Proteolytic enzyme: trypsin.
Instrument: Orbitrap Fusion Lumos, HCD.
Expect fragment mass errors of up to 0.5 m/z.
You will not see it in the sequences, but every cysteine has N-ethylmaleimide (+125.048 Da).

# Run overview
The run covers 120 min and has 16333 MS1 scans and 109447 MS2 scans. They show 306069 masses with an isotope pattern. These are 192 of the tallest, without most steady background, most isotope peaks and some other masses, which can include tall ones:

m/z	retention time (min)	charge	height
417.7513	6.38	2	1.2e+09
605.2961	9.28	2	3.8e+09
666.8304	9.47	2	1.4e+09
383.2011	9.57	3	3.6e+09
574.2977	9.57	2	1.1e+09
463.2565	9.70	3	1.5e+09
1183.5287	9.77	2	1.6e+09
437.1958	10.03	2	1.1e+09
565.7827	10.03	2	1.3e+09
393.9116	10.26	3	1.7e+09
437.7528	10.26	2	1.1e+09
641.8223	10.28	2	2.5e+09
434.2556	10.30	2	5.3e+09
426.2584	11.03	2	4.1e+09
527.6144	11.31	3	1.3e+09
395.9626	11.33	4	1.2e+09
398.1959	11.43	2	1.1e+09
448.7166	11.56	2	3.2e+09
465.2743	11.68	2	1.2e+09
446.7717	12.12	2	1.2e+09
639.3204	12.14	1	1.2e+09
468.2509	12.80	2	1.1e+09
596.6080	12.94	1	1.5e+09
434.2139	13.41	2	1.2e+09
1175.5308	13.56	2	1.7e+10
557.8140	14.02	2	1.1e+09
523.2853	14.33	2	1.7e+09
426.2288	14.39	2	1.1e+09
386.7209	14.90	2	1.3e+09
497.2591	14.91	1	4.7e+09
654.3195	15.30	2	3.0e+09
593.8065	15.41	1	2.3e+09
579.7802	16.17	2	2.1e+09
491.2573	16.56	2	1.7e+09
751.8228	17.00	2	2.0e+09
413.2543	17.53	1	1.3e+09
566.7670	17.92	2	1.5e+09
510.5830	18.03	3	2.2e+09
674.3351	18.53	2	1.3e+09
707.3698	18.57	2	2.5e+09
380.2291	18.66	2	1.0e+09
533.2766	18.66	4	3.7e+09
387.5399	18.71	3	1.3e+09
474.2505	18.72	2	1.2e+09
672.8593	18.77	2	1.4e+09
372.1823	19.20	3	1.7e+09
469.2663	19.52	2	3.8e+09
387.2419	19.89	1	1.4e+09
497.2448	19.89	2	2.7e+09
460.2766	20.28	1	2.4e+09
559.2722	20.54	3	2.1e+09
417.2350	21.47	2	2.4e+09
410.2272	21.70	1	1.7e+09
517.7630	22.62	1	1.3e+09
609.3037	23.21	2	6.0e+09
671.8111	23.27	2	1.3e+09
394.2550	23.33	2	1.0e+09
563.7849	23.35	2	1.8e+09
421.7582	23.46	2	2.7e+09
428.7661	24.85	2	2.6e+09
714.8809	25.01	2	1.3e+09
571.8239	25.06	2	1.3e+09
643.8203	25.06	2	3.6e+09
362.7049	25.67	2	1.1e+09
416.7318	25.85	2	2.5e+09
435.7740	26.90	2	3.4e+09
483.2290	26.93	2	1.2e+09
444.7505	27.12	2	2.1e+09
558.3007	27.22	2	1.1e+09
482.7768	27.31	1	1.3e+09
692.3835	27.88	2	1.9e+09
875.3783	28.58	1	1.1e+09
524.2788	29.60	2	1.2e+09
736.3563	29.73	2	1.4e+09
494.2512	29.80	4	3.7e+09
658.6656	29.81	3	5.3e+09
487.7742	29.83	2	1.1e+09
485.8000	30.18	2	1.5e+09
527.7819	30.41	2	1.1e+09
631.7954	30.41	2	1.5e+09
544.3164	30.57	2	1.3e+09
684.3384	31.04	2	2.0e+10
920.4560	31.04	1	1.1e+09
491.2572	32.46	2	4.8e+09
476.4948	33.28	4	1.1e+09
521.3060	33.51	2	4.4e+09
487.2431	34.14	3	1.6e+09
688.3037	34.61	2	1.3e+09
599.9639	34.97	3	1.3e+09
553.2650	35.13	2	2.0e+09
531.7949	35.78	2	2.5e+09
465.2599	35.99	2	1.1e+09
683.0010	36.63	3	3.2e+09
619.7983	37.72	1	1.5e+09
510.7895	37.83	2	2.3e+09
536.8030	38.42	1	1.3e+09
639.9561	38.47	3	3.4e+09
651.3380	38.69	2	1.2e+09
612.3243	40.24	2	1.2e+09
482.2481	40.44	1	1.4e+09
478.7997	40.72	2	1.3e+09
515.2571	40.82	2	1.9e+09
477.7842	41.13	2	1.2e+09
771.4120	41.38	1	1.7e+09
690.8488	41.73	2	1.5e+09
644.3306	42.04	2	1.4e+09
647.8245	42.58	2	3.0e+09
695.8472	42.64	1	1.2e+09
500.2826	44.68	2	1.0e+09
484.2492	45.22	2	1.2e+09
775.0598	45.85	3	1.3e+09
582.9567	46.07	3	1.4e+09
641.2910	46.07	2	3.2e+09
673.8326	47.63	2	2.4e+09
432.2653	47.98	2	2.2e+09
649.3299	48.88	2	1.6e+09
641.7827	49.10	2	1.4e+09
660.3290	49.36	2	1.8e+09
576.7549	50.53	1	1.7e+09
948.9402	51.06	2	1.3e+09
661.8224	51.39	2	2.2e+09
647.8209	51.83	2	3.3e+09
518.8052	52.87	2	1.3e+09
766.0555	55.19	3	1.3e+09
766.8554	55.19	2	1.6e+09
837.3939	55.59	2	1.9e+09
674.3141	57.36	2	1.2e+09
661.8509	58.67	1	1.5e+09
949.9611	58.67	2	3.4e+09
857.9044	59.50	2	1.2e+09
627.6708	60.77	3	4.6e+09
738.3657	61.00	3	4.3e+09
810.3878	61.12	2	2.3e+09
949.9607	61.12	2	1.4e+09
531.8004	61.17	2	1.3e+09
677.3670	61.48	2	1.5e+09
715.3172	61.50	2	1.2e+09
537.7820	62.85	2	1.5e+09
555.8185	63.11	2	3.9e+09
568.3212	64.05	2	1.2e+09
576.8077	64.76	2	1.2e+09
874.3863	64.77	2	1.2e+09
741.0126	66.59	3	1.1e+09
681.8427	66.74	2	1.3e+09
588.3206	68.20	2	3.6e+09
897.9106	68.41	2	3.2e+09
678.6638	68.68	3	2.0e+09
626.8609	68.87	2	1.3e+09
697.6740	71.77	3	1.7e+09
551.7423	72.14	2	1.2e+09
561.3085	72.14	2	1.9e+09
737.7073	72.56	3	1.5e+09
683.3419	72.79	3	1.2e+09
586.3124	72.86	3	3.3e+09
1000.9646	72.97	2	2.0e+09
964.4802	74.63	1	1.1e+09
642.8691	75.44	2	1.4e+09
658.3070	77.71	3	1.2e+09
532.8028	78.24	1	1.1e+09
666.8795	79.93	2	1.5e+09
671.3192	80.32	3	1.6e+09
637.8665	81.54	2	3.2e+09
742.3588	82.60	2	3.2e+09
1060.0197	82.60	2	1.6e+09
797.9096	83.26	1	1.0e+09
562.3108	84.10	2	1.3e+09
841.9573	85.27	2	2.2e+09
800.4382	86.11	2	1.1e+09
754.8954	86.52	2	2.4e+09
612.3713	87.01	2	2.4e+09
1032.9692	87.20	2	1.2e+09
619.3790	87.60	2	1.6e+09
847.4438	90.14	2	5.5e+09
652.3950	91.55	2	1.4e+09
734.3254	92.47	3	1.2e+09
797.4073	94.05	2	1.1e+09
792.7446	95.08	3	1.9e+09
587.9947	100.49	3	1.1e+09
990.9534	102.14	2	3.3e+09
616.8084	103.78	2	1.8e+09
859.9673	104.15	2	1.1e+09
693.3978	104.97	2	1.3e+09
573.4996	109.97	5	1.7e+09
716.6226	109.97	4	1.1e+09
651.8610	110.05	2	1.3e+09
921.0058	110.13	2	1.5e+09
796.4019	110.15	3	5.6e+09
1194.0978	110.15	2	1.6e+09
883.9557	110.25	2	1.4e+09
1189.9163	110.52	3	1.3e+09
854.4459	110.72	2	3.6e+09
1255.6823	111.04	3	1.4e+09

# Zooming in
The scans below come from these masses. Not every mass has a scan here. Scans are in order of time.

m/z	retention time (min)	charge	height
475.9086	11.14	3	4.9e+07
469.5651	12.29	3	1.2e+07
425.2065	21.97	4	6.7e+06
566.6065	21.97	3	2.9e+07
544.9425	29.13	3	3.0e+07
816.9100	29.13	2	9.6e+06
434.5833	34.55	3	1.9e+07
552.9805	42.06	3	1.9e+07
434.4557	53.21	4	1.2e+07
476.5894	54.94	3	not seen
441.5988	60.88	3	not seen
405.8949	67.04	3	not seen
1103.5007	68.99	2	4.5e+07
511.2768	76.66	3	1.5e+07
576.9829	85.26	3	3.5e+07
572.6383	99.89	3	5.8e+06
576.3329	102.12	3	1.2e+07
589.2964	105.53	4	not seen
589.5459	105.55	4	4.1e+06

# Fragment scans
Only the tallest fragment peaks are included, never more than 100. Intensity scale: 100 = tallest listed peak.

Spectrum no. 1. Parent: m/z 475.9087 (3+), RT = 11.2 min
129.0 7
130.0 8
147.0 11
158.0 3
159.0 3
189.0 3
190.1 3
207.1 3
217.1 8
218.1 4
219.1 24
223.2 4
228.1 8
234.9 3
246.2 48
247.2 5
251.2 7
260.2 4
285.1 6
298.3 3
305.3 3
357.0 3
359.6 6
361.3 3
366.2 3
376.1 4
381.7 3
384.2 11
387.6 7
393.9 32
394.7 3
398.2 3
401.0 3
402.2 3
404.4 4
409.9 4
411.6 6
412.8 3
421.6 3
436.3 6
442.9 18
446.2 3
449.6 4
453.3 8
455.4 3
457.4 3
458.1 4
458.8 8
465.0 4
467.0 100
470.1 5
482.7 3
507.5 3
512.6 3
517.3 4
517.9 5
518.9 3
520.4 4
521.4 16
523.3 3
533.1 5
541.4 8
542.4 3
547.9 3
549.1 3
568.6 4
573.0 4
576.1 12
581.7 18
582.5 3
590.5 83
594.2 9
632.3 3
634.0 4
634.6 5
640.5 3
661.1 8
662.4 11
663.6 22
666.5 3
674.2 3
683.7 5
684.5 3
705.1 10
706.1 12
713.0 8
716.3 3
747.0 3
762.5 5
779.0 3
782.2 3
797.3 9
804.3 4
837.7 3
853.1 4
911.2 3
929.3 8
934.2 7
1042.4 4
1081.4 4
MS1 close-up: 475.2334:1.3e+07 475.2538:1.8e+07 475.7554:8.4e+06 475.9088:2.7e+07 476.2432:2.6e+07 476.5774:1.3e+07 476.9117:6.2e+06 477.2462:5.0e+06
Interpreted peaks: {"147.0": "y1 +K", "246.2": "y2 +V", "361.3": "y3 +D", "576.1": "y5 +NT", "929.3": "y8 +SEH", "1042.4": "y9 +L", "590.5": "y10^2 +H", "393.9": "y10^3", "663.6": "y11^2 +F", "442.9": "y11^3", "384.2": "b3 +VFH", "130.0": "y1-NH3", "228.1": "y2-H2O", "219.1": "a2"}
Sequence: VFHLSEHNTDVK
Probability: 99%
Next best: none

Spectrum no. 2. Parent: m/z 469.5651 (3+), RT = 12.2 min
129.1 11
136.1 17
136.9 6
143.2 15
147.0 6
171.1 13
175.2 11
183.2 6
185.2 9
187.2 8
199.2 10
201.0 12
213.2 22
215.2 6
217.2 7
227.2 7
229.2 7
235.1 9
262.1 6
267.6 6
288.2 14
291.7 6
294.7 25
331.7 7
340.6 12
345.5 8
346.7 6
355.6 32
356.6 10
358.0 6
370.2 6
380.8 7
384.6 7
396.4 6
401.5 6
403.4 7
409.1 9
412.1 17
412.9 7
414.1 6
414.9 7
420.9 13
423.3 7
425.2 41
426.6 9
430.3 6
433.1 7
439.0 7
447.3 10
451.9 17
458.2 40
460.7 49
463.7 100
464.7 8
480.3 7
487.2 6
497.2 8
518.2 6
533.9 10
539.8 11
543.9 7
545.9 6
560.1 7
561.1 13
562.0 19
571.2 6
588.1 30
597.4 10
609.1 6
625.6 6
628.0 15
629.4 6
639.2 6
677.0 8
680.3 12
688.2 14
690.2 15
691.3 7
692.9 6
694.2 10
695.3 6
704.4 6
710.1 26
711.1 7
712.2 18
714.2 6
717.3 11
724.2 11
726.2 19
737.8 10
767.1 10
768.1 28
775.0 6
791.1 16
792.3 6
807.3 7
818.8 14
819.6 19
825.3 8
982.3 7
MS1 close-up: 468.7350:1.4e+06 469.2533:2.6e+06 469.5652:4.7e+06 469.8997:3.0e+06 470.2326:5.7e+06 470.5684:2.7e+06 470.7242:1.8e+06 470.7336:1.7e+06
Interpreted peaks: {"175.2": "y1 +R", "288.2": "y2 +I", "425.2": "y3 +H", "213.2": "y3^2", "588.1": "y4 +Y", "294.7": "y4^2", "717.3": "y5 +E", "423.3": "y6^2 +Q", "561.1": "y8^2 +FE", "433.1": "b3 +ERF", "690.2": "b5 +EQ", "345.5": "b5^2", "982.3": "b7 +EY", "463.7": "precursor-H2O^3", "136.1": "imm. Y", "691.3": "b5 M+1"}
Sequence: ERFEQEYHIR
Probability: 99%
Next best: none

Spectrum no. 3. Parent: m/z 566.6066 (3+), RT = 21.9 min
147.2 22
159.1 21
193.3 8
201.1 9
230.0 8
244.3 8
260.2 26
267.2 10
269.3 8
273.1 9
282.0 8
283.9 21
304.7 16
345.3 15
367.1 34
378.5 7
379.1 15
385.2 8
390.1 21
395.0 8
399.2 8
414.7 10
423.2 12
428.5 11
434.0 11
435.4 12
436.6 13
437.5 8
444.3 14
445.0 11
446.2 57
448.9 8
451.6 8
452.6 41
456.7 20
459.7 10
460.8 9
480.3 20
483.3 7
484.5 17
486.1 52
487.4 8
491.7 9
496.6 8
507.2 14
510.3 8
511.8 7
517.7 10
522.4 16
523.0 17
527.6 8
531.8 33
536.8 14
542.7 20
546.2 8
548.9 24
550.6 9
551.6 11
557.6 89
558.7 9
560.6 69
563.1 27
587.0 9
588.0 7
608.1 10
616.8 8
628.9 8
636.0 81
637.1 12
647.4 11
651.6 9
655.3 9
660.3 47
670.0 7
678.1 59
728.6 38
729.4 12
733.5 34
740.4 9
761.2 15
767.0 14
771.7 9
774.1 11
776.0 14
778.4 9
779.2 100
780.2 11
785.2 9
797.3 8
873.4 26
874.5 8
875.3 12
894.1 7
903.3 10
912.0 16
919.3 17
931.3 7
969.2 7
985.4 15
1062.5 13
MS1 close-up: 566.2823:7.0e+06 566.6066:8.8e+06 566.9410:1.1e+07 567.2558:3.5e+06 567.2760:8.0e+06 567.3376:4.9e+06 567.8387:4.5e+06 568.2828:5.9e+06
Interpreted peaks: {"434.0": "y3 +MRK", "563.1": "y4 +E", "282.0": "y4^2", "678.1": "y5 +D", "779.2": "y6 +T", "483.3": "y7^2 +W", "1062.5": "y8 +P", "531.8": "y8^2", "660.3": "y11^2 +GAE", "728.6": "y12^2 +H", "486.1": "y12^3", "785.2": "y13^2 +I", "379.1": "b4", "507.2": "b6 +GA", "636.0": "b7 +E", "733.5": "b8 +P", "367.1": "b8^2", "919.3": "b9 +W", "546.2": "y4-NH3", "761.2": "y6-H2O", "560.6": "precursor-H2O^3", "637.1": "b7 M+1", "780.2": "y6 M+1"}
Sequence: AGIHGAEPWTDEMRK
Probability: 99%
Next best: none

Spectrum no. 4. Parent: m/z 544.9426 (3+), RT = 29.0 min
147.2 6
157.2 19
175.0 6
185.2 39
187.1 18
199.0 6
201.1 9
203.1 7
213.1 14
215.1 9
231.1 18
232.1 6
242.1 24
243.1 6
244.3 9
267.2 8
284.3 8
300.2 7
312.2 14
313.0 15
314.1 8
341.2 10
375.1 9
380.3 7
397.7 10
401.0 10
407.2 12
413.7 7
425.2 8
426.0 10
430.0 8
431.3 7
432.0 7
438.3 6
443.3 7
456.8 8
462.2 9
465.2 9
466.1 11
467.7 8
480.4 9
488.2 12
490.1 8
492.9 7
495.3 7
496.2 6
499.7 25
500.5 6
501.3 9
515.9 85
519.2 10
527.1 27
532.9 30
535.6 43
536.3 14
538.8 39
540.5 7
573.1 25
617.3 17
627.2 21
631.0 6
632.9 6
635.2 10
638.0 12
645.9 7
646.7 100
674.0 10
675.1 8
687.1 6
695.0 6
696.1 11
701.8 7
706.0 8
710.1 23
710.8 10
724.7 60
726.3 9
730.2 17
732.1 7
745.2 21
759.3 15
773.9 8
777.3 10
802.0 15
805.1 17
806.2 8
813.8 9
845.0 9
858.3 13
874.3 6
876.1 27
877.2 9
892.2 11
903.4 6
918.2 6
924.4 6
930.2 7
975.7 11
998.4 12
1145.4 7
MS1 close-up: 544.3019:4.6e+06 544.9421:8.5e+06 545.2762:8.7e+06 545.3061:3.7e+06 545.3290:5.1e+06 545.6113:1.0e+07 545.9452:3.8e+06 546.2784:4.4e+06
Interpreted peaks: {"147.2": "y1 +K", "490.1": "y5", "627.2": "y6 +H", "726.3": "y7 +V", "407.2": "y8^2 +S", "998.4": "y10 +GQ", "499.7": "y10^2", "1145.4": "y11 +F", "646.7": "y12^2 +F", "724.7": "y14^2 +GV", "515.9": "y15^3 +P", "185.2": "b2 +SP", "242.1": "b3 +G", "341.2": "b4 +V", "488.2": "b5 +F", "635.2": "b6 +F", "231.1": "y2-NH3", "617.3": "b6-H2O", "157.2": "a2", "538.8": "precursor-H2O^3"}
Sequence: SPGVFFGQSVHANGTK
Probability: 99%
Next best: none

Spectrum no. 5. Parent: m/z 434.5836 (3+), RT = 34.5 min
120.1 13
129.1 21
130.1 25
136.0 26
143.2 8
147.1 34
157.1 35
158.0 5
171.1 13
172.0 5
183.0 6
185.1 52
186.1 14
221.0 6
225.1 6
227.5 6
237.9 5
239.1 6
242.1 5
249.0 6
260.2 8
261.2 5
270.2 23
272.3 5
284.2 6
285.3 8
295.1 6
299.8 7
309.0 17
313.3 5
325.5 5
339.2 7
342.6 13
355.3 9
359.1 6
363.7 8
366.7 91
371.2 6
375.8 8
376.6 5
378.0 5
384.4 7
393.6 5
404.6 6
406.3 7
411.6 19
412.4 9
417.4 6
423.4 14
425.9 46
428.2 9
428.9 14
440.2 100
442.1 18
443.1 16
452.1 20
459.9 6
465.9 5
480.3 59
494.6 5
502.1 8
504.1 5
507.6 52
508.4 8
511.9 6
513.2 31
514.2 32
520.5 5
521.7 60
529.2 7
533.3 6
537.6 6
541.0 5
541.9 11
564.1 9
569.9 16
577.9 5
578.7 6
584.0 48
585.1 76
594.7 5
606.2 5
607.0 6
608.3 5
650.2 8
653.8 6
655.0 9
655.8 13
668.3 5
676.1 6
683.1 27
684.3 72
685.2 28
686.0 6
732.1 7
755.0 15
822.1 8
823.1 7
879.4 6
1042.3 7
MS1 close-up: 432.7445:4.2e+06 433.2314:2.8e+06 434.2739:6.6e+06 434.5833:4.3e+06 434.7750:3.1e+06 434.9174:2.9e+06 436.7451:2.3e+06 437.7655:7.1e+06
Interpreted peaks: {"147.1": "y1 +K", "260.2": "y2 +I", "423.4": "y3 +Y", "411.6": "y6^2 +HDF", "270.2": "b2 +RI", "480.3": "b4 +PI", "309.0": "b5^2 +H", "366.7": "b6^2 +D", "879.4": "b7 +F", "440.2": "b7^2", "521.7": "b8^2 +Y", "130.1": "y1-NH3", "129.1": "a1 or y1-H2O", "428.9": "precursor-H2O^3", "120.1": "imm. F", "136.0": "imm. Y"}
Sequence: RIPIHDFYIK
Probability: 99%
Next best: none

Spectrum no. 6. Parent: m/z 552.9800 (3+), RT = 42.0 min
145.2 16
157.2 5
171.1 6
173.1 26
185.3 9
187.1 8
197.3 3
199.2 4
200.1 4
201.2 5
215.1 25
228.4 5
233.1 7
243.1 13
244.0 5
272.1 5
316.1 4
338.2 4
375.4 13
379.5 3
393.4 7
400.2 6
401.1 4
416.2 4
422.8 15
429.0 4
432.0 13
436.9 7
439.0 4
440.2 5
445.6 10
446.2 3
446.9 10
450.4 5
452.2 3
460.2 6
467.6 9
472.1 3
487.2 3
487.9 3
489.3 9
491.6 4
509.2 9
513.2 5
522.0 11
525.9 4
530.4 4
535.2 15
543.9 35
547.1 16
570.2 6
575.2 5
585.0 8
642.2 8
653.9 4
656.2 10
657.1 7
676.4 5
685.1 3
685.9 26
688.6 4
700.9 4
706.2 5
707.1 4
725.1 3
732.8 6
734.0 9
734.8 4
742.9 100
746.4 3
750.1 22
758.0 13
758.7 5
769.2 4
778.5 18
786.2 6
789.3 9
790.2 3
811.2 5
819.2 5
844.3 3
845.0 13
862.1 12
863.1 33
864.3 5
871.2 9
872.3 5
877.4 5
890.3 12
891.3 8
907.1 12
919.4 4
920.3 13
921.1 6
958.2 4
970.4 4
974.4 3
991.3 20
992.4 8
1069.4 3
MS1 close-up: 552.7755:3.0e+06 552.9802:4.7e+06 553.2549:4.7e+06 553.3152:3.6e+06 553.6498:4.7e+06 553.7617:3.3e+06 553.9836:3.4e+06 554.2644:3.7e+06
Interpreted peaks: {"400.2": "y3 +PRK", "585.0": "y11^2", "642.2": "y12^2 +D", "685.9": "y13^2 +S", "742.9": "y14^2 +N", "778.5": "y15^2 +A", "173.1": "b2 +TA", "489.3": "b5 +NSD", "543.9": "b11^2", "734.0": "y14-H2O^2", "145.2": "a2", "535.2": "y10^2 or b11-H2O^2", "547.1": "precursor-H2O^3"}
Sequence: TANSDVVVITSGIPRK
Probability: 99%
Next best: none

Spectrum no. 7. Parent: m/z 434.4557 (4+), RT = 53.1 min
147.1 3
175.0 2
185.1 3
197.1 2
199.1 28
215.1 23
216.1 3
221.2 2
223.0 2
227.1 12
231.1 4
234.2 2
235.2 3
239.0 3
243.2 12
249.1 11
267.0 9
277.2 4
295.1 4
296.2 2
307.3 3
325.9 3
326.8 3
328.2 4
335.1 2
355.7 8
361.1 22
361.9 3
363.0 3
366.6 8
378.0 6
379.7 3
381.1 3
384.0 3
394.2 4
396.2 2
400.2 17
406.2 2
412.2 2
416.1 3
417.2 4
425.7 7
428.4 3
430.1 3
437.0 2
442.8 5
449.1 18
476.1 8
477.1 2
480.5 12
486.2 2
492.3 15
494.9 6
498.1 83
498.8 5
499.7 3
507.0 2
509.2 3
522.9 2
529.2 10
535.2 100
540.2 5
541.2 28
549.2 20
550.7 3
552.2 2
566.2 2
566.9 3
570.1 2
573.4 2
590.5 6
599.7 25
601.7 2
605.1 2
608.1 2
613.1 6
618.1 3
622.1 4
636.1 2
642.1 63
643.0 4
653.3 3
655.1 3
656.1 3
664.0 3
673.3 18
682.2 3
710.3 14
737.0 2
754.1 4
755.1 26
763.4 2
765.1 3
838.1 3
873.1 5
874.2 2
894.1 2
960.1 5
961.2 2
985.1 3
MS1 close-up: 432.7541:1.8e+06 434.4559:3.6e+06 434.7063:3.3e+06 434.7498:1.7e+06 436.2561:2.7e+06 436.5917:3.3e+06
Interpreted peaks: {"175.0": "y1 +R", "361.1": "y2 +W", "476.1": "y3 +D", "613.1": "y4 +H", "710.3": "y5 +P", "480.5": "y7^2 +SY", "549.2": "y8^2 +H", "599.7": "y9^2 +T", "400.2": "y9^3", "673.3": "y10^2 +F", "449.1": "y10^3", "498.1": "y11^3 +F", "243.2": "b2 +LE", "535.2": "y12-H2O^3", "215.1": "a2", "541.2": "y12^3 or y8-NH3^2", "361.9": "y2 M+1", "477.1": "y3 M+1"}
Sequence: LEFFTHSYPHDWR
Probability: 99%
Next best: none

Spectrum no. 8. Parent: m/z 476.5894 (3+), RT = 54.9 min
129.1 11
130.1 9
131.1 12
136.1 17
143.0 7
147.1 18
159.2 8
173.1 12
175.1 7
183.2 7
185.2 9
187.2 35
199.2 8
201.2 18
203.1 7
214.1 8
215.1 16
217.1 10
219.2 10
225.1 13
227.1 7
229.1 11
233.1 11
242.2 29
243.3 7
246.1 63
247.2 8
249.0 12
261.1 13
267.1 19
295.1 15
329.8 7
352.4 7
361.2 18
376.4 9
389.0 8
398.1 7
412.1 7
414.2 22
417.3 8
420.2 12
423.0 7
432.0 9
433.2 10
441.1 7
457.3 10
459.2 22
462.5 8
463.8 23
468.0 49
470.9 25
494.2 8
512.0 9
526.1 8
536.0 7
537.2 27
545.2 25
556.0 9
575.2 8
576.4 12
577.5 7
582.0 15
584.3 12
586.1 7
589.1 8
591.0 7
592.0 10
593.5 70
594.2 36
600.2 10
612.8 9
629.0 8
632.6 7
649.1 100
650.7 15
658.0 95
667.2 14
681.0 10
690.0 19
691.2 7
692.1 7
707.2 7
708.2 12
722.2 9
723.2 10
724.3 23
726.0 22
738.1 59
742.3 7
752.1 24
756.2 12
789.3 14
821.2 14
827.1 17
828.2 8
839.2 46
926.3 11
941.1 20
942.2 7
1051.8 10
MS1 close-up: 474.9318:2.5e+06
Interpreted peaks: {"147.1": "y1 +K", "246.1": "y2 +V", "361.2": "y3 +D", "575.2": "y5 +VD", "414.2": "y7^2 +HD", "926.3": "y8 +V", "463.8": "y8^2", "537.2": "y9^2 +F", "593.5": "y10^2 +L", "658.0": "y11^2 +Q", "242.2": "b2 +IQ", "592.0": "b10^2", "129.1": "y1-H2O", "229.1": "y2-NH3", "459.2": "y4-NH3", "225.1": "b2-NH3", "584.3": "b5-NH3", "468.0": "b8-H2O^2", "214.1": "a2", "470.9": "precursor-H2O^3"}
Sequence: IQLFVHDVDDVK
Probability: 99%
Next best: none

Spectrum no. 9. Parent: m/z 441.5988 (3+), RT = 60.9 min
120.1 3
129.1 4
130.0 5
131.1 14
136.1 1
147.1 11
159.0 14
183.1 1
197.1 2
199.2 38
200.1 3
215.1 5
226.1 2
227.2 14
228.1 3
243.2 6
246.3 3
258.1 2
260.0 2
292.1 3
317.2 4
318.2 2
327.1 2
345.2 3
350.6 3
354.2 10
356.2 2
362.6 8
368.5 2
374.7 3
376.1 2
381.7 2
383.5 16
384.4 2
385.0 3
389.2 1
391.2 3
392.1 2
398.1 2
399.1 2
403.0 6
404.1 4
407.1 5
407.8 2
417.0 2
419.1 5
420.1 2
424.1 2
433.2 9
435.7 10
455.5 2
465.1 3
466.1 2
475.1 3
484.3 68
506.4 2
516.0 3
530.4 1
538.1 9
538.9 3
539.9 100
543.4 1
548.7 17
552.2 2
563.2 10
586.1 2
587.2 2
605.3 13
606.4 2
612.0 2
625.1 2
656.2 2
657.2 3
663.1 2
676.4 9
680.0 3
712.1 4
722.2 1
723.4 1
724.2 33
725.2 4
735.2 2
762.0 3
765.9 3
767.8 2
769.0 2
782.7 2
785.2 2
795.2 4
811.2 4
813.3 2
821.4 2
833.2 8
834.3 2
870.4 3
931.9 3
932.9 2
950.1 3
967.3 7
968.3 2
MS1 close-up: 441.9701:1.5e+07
Interpreted peaks: {"147.1": "y1 +K", "246.3": "y2 +V", "317.2": "y3 +A", "159.0": "y3^2", "563.2": "y5 +FV", "676.4": "y6 +I", "484.3": "y9^2 +PGH", "548.7": "y10^2 +E", "605.3": "y11^2 +I", "227.2": "b2 +LI", "129.1": "y1-H2O", "199.2": "a2", "120.1": "imm. F"}
Sequence: LIEPGHIFVAVK
Probability: 99%
Next best: none

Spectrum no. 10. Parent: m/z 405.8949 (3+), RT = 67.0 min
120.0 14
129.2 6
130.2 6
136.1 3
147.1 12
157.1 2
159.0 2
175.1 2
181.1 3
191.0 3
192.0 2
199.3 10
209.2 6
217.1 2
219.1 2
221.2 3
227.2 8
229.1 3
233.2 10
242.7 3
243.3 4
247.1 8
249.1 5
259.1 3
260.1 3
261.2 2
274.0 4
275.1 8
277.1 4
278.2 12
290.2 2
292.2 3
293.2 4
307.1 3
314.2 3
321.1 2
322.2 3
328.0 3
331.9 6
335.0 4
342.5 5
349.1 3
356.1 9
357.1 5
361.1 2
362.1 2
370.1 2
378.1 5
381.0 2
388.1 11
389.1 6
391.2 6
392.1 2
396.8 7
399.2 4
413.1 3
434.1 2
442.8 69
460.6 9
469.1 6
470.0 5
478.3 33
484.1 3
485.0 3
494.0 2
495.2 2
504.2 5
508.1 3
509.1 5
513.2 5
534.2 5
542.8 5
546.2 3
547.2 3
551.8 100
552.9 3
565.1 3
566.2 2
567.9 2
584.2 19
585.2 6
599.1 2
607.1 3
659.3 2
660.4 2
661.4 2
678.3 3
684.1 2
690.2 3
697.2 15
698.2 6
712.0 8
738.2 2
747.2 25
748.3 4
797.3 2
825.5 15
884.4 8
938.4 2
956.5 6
Interpreted peaks: {"147.1": "y1 +K", "278.2": "y2 +M", "391.2": "y3 +L", "504.2": "y4 +L", "747.2": "y6 +GW", "884.4": "y7 +H", "442.8": "y7^2", "478.3": "y8^2 +A", "551.8": "y9^2 +F", "825.5": "b7", "460.6": "b8-H2O^2", "233.2": "a2", "120.0": "imm. F", "392.1": "y3 M+1", "748.3": "y6 M+1"}
Sequence: IFAHGWLLMK
Probability: 99%
Next best: none

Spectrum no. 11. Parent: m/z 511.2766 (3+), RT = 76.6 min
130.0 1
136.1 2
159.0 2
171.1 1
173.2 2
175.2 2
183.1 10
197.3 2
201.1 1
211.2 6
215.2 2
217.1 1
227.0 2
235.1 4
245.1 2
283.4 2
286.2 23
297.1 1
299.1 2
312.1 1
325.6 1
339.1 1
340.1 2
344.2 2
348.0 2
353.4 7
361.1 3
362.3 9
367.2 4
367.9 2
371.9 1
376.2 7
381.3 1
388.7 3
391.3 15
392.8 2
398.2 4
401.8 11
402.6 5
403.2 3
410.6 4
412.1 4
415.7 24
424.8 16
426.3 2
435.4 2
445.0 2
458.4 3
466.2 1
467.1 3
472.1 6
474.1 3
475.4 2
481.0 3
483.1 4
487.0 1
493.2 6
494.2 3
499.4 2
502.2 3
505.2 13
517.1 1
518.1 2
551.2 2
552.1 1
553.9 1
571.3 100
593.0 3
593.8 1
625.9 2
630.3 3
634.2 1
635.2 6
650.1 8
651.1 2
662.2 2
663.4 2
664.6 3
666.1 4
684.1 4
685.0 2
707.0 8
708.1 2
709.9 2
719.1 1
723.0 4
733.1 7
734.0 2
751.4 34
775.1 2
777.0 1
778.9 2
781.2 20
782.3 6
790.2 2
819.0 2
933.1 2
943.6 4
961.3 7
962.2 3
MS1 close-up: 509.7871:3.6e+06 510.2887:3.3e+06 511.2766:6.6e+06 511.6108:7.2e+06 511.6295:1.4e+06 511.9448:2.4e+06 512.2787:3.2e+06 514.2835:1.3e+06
Interpreted peaks: {"361.1": "y2 +WR", "474.1": "y3 +I", "571.3": "y4 +P", "286.2": "y4^2", "781.2": "y6 +PL", "391.3": "y6^2", "593.0": "b4", "650.1": "b5 +G", "751.4": "b6 +T", "376.2": "b6^2", "424.8": "b7^2 +P", "961.3": "b8 +L", "481.0": "b8^2", "415.7": "b7-H2O^2", "505.2": "precursor-H2O^3", "651.1": "b5 M+1", "782.3": "y6 M+1", "962.2": "b8 M+1"}
Sequence: SRYWGTPLPIWR
Probability: 99%
Next best: none

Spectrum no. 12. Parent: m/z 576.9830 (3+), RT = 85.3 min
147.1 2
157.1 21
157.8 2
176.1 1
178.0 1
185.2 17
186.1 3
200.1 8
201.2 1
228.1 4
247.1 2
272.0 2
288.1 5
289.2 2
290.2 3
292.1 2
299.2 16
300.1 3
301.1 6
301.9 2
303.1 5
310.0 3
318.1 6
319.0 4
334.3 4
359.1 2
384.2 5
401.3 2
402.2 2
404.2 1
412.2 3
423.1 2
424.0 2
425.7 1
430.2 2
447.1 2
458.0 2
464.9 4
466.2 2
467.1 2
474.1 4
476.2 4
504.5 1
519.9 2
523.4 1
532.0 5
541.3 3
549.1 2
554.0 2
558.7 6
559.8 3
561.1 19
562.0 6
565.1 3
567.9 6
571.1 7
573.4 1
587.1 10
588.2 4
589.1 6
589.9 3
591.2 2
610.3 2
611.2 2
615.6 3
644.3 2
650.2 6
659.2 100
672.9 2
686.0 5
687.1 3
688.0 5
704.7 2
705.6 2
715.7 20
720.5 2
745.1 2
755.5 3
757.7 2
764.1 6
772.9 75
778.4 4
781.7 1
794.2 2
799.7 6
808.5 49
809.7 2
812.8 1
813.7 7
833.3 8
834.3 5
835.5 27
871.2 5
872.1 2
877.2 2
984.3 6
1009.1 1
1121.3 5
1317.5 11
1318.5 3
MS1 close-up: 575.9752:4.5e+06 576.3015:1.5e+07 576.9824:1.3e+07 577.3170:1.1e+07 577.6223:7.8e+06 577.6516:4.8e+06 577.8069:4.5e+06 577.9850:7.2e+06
Interpreted peaks: {"147.1": "y1 +K", "310.0": "y2 +Y", "984.3": "y8", "561.1": "y9^2 +H", "1317.5": "y11 +PV", "659.2": "y11^2", "715.7": "y12^2 +I", "772.9": "y13^2 +N", "808.5": "y14^2 +A", "185.2": "b2 +LA", "299.2": "b3 +N", "412.2": "b4 +I", "157.1": "a2", "1318.5": "y11 M+1"}
Sequence: LANIPVHLDTMTLYK
Probability: 99%
Next best: none

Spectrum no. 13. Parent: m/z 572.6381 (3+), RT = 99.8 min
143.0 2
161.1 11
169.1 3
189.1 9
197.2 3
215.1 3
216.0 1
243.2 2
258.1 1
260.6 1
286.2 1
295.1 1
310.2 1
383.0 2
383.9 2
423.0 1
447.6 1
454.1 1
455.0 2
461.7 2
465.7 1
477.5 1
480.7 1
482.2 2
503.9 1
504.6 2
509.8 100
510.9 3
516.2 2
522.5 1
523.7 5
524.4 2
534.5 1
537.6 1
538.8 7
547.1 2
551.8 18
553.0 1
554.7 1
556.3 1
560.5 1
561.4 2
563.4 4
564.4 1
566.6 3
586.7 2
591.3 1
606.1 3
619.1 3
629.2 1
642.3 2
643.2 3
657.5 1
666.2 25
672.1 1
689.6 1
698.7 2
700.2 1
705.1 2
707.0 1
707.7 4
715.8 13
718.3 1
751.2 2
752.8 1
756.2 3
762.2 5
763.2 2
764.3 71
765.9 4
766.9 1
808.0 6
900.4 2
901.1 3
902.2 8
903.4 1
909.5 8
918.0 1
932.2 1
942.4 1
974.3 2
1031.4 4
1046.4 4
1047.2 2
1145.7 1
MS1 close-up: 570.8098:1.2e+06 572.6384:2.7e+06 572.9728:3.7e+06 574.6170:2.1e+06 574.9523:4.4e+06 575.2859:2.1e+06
Interpreted peaks: {"606.1": "y5", "762.2": "y7 +GV", "909.5": "y8 +F", "455.0": "y8^2", "1046.4": "y9 +H", "523.7": "y9^2", "666.2": "y11^2 +WV", "715.8": "y12^2 +V", "764.3": "y13^2 +P", "509.8": "y13^3", "808.0": "y14^2 +S", "189.1": "b2 +TS", "161.1": "a2", "566.6": "precursor-H2O^3", "763.2": "y7 M+1"}
Sequence: TSPVWVHFGVGNIFR
Probability: 99%
Next best: none

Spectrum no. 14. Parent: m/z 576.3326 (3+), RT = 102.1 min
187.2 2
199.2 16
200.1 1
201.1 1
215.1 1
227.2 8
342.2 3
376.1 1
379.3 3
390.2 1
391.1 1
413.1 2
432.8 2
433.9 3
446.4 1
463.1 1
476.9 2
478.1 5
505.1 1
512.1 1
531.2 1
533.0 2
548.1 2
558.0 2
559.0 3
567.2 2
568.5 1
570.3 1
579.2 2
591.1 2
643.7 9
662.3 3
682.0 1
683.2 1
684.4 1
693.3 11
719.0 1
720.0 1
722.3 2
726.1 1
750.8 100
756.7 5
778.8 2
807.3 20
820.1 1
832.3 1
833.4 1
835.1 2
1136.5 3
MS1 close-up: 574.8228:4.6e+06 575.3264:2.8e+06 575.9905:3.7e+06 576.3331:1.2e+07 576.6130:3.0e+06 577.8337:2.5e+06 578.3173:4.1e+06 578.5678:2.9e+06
Interpreted peaks: {"478.1": "y4", "591.1": "y5 +I", "662.3": "y6 +A", "579.2": "y10^2", "643.7": "y11^2 +E", "693.3": "y12^2 +V", "750.8": "y13^2 +D", "807.3": "y14^2 +L", "227.2": "b2 +LL", "342.2": "b3 +D", "1136.5": "b10", "199.2": "a2"}
Sequence: LLDVERPELAIVFGR
Probability: 99%
Next best: none

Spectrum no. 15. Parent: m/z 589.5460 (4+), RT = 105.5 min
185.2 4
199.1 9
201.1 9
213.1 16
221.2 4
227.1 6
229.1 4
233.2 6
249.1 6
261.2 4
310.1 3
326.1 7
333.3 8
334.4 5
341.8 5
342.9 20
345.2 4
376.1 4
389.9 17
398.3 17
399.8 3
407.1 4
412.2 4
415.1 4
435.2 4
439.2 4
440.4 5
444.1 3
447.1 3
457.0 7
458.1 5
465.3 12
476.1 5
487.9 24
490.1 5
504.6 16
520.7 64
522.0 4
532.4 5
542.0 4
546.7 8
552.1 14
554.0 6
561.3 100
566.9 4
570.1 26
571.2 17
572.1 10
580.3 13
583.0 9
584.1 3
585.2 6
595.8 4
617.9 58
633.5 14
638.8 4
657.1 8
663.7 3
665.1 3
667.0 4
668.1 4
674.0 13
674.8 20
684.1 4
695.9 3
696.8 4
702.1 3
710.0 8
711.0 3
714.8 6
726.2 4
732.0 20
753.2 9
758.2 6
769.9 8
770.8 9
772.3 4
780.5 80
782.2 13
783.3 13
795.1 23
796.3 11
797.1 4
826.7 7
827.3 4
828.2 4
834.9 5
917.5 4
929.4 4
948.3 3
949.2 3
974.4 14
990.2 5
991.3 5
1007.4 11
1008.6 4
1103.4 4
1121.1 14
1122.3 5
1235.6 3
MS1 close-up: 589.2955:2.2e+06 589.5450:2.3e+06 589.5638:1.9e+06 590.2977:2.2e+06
Interpreted peaks: {"407.1": "y3 +TMR", "657.1": "y5 +HI", "758.2": "y6 +T", "487.9": "y8^2 +SE", "617.9": "y10^2 +IF", "674.8": "y11^2 +I", "732.0": "y12^2 +D", "780.5": "y13^2 +P", "520.7": "y13^3", "633.5": "y16^3 +IPQ", "457.0": "b4", "570.1": "b5 +I", "795.1": "b7 +PQ", "398.3": "b7^2", "1007.4": "b9 +PD", "504.6": "b9^2", "974.4": "y8 or b17^2", "796.3": "b7 M+1", "1008.6": "b9 M+1"}
Sequence: GDFHIPQPDIIFSETHITMR picked at isotope +1
Probability: 99%
Next best: none

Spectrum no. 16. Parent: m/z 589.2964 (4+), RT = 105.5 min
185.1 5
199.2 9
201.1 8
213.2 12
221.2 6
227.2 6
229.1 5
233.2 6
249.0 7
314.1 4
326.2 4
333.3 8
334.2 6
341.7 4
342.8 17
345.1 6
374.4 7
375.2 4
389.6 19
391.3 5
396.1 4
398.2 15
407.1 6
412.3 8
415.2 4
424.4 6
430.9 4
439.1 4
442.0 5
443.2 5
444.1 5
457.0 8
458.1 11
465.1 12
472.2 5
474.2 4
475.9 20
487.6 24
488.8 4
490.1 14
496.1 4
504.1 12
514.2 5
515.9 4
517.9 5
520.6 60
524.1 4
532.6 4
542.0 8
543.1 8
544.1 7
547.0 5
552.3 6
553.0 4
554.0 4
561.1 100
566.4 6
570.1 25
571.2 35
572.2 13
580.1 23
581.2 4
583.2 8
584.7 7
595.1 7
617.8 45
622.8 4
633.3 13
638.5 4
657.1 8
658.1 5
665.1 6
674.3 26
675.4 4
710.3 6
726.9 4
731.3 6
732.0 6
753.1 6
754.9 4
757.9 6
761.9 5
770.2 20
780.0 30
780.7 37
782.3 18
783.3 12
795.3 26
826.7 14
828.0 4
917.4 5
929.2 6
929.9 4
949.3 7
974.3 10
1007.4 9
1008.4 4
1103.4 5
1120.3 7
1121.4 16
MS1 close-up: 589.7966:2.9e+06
Interpreted peaks: {"407.1": "y3 +TMR", "974.3": "y8", "487.6": "y8^2", "1121.4": "y9 +F", "617.8": "y10^2 +I", "412.3": "y10^3", "674.3": "y11^2 +I", "780.7": "y13^2 +PD", "520.6": "y13^3", "633.3": "y16^3 +IPQ", "457.0": "b4", "570.1": "b5 +I", "795.3": "b7 +PQ", "398.2": "b7^2", "1007.4": "b9 +PD", "504.1": "b9^2", "1120.3": "b10 +I", "439.1": "b4-H2O", "561.1": "b10^2 or y9^2", "1008.4": "b9 M+1"}
Sequence: GDFHIPQPDIIFSETHITMR
Probability: 99%
Next best: none

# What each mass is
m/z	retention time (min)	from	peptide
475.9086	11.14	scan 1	VFHLSEHNTDVK
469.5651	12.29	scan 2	ERFEQEYHIR
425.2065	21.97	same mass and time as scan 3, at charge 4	AGIHGAEPWTDEMRK
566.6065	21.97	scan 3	AGIHGAEPWTDEMRK
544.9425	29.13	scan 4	SPGVFFGQSVHANGTK
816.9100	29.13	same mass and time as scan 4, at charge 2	SPGVFFGQSVHANGTK
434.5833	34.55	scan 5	RIPIHDFYIK
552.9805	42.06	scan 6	TANSDVVVITSGIPRK
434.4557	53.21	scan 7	LEFFTHSYPHDWR
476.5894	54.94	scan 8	IQLFVHDVDDVK
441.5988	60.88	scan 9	LIEPGHIFVAVK
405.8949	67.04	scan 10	IFAHGWLLMK
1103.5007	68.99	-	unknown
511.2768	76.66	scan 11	SRYWGTPLPIWR
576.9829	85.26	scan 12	LANIPVHLDTMTLYK
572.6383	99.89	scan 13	TSPVWVHFGVGNIFR
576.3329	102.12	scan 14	LLDVERPELAIVFGR
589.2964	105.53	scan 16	GDFHIPQPDIIFSETHITMR
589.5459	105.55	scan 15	GDFHIPQPDIIFSETHITMR picked at isotope +1